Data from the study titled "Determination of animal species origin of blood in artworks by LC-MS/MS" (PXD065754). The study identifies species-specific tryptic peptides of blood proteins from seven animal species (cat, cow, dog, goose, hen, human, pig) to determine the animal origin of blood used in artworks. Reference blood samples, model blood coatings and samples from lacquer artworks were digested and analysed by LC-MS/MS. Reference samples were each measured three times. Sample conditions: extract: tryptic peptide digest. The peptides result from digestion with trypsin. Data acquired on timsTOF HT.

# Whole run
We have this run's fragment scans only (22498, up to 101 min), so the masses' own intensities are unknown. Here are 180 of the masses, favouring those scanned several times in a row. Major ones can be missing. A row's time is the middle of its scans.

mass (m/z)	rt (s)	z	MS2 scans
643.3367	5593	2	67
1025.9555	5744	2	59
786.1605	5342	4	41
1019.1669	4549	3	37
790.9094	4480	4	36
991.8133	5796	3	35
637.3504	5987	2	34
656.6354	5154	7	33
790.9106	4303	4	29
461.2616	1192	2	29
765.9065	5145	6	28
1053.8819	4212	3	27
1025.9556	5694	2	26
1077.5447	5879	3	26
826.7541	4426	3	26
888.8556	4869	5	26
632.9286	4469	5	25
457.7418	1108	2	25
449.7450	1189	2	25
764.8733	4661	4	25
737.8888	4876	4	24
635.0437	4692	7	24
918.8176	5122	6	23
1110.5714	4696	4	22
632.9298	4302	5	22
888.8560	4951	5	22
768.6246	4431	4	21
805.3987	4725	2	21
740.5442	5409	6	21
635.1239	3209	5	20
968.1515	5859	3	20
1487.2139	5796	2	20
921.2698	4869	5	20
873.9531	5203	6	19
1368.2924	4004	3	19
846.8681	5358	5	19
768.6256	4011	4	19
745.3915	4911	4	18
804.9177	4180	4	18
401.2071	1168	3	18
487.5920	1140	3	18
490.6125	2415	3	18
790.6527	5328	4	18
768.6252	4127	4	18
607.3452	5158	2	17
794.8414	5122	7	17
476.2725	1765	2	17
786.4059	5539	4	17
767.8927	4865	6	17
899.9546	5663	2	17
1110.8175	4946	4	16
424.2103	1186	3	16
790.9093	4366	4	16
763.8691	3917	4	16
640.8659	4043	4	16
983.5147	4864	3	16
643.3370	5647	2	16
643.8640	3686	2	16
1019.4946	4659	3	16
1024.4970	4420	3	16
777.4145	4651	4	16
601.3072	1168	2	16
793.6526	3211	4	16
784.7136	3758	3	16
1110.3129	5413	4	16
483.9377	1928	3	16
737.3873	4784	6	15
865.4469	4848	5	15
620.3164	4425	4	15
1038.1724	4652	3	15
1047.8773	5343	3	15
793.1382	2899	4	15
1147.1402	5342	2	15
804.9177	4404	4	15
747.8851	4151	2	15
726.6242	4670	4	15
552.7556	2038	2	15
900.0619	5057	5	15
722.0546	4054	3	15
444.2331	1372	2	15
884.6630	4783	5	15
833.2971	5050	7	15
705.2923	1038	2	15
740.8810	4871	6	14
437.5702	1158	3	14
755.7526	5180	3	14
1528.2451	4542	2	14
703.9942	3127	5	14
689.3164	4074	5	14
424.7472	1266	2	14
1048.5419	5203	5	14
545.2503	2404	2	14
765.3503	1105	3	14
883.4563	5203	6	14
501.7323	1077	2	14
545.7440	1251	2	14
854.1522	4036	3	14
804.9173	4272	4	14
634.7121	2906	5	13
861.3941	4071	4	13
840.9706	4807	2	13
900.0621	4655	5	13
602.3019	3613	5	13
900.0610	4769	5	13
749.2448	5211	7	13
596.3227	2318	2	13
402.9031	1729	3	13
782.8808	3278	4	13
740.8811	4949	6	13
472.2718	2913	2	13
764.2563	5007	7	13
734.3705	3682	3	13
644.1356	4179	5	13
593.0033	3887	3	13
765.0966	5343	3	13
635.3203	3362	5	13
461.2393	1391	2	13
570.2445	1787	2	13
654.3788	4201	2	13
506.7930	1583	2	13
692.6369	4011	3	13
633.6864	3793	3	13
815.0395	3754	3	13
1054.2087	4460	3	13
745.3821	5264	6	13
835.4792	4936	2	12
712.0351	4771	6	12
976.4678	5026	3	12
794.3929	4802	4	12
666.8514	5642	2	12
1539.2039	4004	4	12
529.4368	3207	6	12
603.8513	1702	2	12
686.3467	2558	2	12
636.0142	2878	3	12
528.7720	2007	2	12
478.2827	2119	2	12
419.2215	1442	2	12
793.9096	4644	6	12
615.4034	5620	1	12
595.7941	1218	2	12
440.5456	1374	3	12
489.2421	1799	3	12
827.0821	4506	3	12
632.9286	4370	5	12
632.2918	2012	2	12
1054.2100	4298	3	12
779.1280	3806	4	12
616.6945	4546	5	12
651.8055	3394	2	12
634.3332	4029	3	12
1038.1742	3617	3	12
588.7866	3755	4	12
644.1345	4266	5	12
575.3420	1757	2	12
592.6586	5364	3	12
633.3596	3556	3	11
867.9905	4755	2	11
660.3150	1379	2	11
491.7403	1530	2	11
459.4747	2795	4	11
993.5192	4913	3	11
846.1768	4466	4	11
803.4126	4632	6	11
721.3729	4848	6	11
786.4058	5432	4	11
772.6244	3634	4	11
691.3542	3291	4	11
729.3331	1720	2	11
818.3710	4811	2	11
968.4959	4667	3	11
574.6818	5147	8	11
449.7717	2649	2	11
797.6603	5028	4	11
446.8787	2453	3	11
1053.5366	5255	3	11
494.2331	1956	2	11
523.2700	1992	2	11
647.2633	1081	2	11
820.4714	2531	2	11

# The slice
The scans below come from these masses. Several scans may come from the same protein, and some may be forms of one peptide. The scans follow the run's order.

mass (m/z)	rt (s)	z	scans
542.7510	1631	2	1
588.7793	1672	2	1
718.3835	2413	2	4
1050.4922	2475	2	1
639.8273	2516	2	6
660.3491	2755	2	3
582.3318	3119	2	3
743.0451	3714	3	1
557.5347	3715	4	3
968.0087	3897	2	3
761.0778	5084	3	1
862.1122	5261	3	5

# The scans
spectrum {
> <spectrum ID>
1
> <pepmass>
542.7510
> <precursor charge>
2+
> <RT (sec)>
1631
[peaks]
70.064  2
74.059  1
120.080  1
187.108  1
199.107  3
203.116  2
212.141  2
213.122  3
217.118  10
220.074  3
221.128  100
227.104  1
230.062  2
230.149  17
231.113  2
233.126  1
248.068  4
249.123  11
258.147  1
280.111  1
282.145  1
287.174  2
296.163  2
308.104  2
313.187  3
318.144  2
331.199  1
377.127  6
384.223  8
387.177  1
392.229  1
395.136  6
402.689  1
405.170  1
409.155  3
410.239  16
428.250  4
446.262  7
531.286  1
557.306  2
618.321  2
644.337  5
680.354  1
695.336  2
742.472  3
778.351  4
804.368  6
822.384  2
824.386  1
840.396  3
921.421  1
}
Peak identities: 695.336 (y6), 824.386 (y7), 921.421 (y8), 258.147 (y2-H2O), 233.126 (a2), 70.064 (P immonium), 120.080 (F immonium)
Best hit: YPEGSFQEK
Assignment confidence: 90%

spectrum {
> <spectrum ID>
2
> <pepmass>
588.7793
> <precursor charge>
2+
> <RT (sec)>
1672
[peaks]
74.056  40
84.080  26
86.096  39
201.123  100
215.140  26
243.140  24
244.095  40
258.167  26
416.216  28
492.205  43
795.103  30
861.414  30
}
Peak identities: 492.205 (y4), 861.414 (y9), 201.123 (b2), 244.095 (internal-DGA), 86.096 (L/I immonium)
Best hit: SLDGAAAVDSDR
Assignment confidence: 65%

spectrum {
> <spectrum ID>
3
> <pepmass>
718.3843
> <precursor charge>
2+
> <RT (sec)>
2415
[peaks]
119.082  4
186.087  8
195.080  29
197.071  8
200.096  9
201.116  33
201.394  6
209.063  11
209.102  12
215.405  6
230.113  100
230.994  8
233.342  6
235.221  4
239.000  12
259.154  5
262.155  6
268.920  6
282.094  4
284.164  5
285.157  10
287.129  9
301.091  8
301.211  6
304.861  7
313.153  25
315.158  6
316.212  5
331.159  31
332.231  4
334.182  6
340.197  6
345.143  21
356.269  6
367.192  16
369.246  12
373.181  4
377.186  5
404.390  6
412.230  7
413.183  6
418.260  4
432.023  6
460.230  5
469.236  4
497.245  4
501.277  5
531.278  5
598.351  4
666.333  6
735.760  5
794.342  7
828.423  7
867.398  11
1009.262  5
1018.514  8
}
Peak identities: 418.260 (y4), 230.113 (b2), 331.159 (b3), 531.278 (b5), 1018.514 (b10), 313.153 (b3-H2O), 828.423 (b8-H2O)
Best hit: TQTVTISDTASALK
Assignment confidence: 90%

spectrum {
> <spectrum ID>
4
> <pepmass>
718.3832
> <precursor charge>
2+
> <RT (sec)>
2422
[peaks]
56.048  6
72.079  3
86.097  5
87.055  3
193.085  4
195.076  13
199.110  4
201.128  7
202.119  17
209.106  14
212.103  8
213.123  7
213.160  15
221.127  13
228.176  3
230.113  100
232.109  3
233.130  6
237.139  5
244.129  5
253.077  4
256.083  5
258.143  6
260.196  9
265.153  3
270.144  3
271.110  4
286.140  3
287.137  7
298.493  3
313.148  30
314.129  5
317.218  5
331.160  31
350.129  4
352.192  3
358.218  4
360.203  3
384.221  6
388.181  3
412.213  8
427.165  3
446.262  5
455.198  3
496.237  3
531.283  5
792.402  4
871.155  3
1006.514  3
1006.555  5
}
The same precursor as scan 3 and at about the same time. Shared peaks include scan 3's b2, b3 and b5.
Peak identities: 260.196 (y2), 792.402 (y8), 1006.555 (y10), 230.113 (b2), 331.160 (b3), 531.283 (b5), 212.103 (b2-H2O), 313.148 (b3-H2O), 314.129 (b3-NH3), 412.213 (b4-H2O), 202.119 (a2), 72.079 (V immonium), 86.097 (L/I immonium)
Best hit: TQTVTISDTASALK
Assignment confidence: 90%

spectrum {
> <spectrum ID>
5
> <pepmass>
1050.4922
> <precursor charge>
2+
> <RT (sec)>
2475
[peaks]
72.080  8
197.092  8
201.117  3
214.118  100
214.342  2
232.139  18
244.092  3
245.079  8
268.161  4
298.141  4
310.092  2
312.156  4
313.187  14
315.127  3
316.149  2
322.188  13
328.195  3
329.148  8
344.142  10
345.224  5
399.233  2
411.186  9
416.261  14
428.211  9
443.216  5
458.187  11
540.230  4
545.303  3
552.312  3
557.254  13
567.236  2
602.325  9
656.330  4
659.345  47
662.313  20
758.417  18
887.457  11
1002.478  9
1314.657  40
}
Peak identities: 232.139 (y2), 345.224 (y3), 602.325 (y6), 659.345 (y7), 758.417 (y8), 443.216 (b4), 328.195 (y3-NH3), 315.127 (internal-QEG), 72.080 (V immonium)
Best hit: IEEAGSEQEGSPQVGAEGLGR
Assignment confidence: 90%

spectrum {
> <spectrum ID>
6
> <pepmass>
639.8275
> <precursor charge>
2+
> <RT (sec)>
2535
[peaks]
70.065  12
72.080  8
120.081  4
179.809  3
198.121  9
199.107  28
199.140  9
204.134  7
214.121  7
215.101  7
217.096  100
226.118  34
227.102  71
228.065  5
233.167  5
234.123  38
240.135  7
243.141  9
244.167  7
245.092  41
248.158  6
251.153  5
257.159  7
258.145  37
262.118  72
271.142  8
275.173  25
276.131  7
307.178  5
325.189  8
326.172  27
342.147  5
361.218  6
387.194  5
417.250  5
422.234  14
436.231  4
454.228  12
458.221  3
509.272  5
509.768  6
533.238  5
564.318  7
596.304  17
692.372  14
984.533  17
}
Peak identities: 275.173 (y2), 422.234 (y3), 564.318 (y5), 692.372 (y6), 509.272 (y9^2), 262.118 (b2), 257.159 (y2-H2O), 258.145 (y2-NH3), 245.092 (b2-NH3), 342.147 (b3-NH3), 234.123 (a2), 271.142 (internal-QAA), 326.172 (internal-PDL), 454.228 (internal-PDLQ), 596.304 (internal-PDLQAA), 70.065 (P immonium), 120.081 (F immonium)
Best hit: FNPDLQAAFQK
Assignment confidence: 99%

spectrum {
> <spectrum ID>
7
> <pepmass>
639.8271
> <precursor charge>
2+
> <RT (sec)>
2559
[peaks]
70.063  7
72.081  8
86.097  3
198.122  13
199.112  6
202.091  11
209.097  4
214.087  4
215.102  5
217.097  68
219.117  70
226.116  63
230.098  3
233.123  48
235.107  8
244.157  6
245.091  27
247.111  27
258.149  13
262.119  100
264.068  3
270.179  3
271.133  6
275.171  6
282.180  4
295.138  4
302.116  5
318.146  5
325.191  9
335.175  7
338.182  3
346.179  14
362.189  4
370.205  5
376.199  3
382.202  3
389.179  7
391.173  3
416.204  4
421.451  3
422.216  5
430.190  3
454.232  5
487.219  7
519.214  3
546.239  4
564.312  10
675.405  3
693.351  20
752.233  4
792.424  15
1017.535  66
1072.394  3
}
Peak identities: no assignments
Best hit: no reliable match

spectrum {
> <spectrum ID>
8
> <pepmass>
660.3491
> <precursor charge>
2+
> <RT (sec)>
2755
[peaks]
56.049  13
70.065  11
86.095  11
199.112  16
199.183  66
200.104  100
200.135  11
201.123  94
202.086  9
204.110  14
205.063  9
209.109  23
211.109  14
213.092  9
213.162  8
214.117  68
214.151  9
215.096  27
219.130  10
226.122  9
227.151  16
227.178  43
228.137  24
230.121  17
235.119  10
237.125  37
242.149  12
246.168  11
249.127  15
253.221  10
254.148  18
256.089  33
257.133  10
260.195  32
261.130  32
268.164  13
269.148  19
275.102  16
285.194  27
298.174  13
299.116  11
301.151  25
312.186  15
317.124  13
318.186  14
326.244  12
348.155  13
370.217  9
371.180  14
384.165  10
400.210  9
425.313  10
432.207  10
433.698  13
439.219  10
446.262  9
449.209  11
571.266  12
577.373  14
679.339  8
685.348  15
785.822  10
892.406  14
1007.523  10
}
Peak identities: 260.195 (y2), 577.373 (y5), 1007.523 (y9), 200.104 (b3), 86.095 (L/I immonium)
Best hit: AGALNSNDAFVLK
Assignment confidence: 40%

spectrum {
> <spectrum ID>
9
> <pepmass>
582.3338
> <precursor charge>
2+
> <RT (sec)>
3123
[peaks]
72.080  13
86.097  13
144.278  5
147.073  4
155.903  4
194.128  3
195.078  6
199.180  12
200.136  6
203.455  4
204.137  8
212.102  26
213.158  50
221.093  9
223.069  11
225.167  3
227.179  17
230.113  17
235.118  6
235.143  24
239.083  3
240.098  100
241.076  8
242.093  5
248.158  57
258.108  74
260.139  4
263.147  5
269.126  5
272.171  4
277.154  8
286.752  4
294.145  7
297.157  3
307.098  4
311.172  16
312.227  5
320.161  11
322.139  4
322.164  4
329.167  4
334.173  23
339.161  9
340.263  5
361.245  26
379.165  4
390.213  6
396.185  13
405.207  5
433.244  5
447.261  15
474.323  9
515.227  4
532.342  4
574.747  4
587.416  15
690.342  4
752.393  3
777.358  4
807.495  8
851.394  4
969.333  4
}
Peak identities: 248.158 (y2), 361.245 (y3), 474.323 (y4), 587.416 (y5), 807.495 (y7), 258.108 (b2), 690.342 (b6), 240.098 (b2-H2O), 339.161 (b3-H2O), 396.185 (b4-H2O), 230.113 (a2), 221.093 (internal-GY), 277.154 (internal-YL), 320.161 (internal-VGY), 334.173 (internal-GYL), 433.244 (internal-VGYL), 447.261 (internal-GYLL), 72.080 (V immonium), 86.097 (L/I immonium)
Best hit: EQVGYLLLTK
Assignment confidence: 90%

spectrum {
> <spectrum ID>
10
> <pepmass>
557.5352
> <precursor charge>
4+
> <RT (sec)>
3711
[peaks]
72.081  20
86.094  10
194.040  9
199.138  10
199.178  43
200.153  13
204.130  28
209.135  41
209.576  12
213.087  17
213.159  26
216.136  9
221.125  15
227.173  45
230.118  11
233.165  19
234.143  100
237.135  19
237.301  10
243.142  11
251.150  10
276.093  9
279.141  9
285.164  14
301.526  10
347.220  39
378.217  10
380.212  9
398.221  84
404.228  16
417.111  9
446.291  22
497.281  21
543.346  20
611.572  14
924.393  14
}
Peak identities: 234.143 (y2), 347.220 (y3), 446.291 (y4), 543.346 (y5), 398.221 (b3), 497.281 (b4), 216.136 (y2-H2O), 380.212 (b3-H2O), 233.165 (a2), 213.159 (internal-VL), 237.135 (internal-HV), 251.150 (internal-LH), 72.081 (V immonium), 86.094 (L/I immonium)
Best hit: FLHVPDTFDGHFDGVPVLSK
Assignment confidence: 45%
Lower-ranked matches: FLHVPDTFDGHFDGVPVISK (prob. 45%)
Mass alone cannot separate the I and L versions.

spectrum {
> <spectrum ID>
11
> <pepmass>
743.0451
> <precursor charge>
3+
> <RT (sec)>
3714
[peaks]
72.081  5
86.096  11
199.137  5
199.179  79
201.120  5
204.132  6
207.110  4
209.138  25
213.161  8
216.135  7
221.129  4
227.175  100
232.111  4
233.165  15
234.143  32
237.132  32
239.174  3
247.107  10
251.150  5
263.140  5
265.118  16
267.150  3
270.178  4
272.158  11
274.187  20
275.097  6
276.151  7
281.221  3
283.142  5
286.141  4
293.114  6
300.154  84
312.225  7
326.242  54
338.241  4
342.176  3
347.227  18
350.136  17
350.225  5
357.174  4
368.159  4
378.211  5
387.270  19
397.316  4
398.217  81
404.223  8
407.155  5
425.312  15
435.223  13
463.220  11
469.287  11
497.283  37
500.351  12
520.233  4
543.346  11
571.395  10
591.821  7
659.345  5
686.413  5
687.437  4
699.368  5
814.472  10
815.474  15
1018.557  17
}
Peak identities: 234.143 (y2), 347.227 (y3), 543.346 (y5), 350.225 (y7^2), 814.472 (y8), 398.217 (b3), 497.283 (b4), 216.135 (y2-H2O), 233.165 (a2), 469.287 (a4), 72.081 (V immonium), 86.096 (L/I immonium)
Best hit: FLHVPDTFDGHFDGVPVLSK
Assignment confidence: 65%
Lower-ranked matches: FLHVPDTFDGHFDGVPVISK (prob. 25%)
Mass alone cannot separate the I and L versions.

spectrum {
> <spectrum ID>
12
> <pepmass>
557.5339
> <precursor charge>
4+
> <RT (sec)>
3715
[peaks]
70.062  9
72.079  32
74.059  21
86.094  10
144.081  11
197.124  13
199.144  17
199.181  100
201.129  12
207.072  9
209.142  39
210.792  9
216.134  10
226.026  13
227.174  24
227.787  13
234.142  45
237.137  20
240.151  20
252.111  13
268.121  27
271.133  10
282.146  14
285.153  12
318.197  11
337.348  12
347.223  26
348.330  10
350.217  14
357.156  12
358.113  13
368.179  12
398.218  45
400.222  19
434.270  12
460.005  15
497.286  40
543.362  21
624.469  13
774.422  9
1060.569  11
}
Peak identities: 74.059 (y1^2), 234.142 (y2), 347.223 (y3), 350.217 (y7^2), 398.218 (b3), 497.286 (b4), 216.134 (y2-H2O), 70.062 (P immonium), 72.079 (V immonium), 86.094 (L/I immonium)
Best hit: FLHVPDTFDGHFDGVPVLSK
Assignment confidence: 65%
Lower-ranked matches: FLHVPDTFDGHFDGVPVISK (prob. 25%)
Mass alone cannot separate the I and L versions.

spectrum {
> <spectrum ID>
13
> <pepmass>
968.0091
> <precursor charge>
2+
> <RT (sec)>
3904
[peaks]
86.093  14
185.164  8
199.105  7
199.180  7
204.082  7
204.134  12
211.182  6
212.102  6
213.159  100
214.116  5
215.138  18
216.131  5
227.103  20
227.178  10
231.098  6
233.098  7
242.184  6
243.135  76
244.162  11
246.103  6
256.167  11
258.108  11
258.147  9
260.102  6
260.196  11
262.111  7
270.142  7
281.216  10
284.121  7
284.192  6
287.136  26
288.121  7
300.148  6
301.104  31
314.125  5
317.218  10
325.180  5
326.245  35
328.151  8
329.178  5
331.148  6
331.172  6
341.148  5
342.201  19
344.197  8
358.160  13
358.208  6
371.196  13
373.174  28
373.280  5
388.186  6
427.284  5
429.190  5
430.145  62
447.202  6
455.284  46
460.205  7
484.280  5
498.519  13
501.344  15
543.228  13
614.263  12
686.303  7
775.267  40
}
Peak identities: 260.196 (y2), 373.280 (y3), 501.344 (y4), 213.159 (b2), 326.245 (b3), 455.284 (b4), 242.184 (y2-H2O), 185.164 (a2), 328.151 (internal-PET), 342.201 (internal-VIE), 460.205 (internal-TTEQ)
Best hit: LVIEMPETTEQYQLLK
Assignment confidence: 60%

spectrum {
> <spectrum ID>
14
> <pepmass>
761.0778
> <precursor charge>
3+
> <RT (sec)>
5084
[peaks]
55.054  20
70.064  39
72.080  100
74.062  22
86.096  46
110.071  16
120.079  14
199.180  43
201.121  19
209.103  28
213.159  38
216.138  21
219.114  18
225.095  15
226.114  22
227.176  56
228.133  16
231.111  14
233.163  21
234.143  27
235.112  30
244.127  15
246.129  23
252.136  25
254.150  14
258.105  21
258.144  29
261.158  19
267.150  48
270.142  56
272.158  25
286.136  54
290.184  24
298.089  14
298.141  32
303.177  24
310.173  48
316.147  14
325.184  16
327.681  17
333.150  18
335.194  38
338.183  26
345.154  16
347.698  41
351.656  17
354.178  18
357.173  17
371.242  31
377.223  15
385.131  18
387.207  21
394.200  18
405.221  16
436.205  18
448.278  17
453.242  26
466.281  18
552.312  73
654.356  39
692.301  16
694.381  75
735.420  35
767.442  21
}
Peak identities: no assignments
Best hit: no confident match

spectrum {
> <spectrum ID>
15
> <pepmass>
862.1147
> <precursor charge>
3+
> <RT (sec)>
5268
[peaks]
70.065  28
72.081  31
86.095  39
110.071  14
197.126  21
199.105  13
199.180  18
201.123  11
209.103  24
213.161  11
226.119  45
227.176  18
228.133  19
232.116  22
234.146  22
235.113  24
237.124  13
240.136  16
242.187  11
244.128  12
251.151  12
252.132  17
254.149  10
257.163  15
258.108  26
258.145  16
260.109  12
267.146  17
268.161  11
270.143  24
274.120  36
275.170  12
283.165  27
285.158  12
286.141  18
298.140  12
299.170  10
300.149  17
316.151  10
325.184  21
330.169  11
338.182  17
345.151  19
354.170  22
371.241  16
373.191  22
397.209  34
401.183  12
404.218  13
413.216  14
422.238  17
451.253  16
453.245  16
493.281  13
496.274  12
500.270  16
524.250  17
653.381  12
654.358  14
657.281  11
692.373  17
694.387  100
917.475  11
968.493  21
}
Peak identities: 371.241 (y3), 299.170 (y5^2), 694.387 (y6), 657.281 (b7), 968.493 (b10), 257.163 (y2-NH3), 226.119 (internal-PAG), 373.191 (internal-C[Carbamidomethyl]LV), 453.245 (internal-PAGQV), 70.065 (P immonium), 72.081 (V immonium), 86.095 (L/I immonium)
Best hit: TSDPAGQVVIAC[Carbamidomethyl]LVQGFFPPEPVR
Assignment confidence: 60%

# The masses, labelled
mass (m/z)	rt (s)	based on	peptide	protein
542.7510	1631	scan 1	YPEGSFQEK	EPB42
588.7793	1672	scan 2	SLDGAAAVDSDR (uncertain)	EPB41, if the peptide is right
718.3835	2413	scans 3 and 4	TQTVTISDTASALK	EPB41
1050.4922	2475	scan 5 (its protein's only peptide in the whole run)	IEEAGSEQEGSPQVGAEGLGR	KANK4 (rests on one peptide)
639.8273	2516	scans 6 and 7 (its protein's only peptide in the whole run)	FNPDLQAAFQK	Globin domain-containing protein (A0A8D0YQA8) (rests on one peptide)
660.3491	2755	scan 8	AGALNSNDAFVLK (only a guess)	GSN, if the peptide is right
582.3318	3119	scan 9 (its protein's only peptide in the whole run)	EQVGYLLLTK	ORM1 (rests on one peptide)
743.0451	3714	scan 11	FLHVPDTFDGHFDGVPVLSK (I or L uncertain)	ITIH2
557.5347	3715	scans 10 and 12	FLHVPDTFDGHFDGVPVLSK (I or L uncertain)	ITIH2
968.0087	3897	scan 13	LVIEMPETTEQYQLLK (uncertain)	EPB42, if the peptide is right
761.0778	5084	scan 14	unlabelled	-
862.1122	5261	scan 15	TSDPAGQVVIAC[Carbamidomethyl]LVQGFFPPEPVR (uncertain)	IgA constant region (A0A291NGS7), if the peptide is right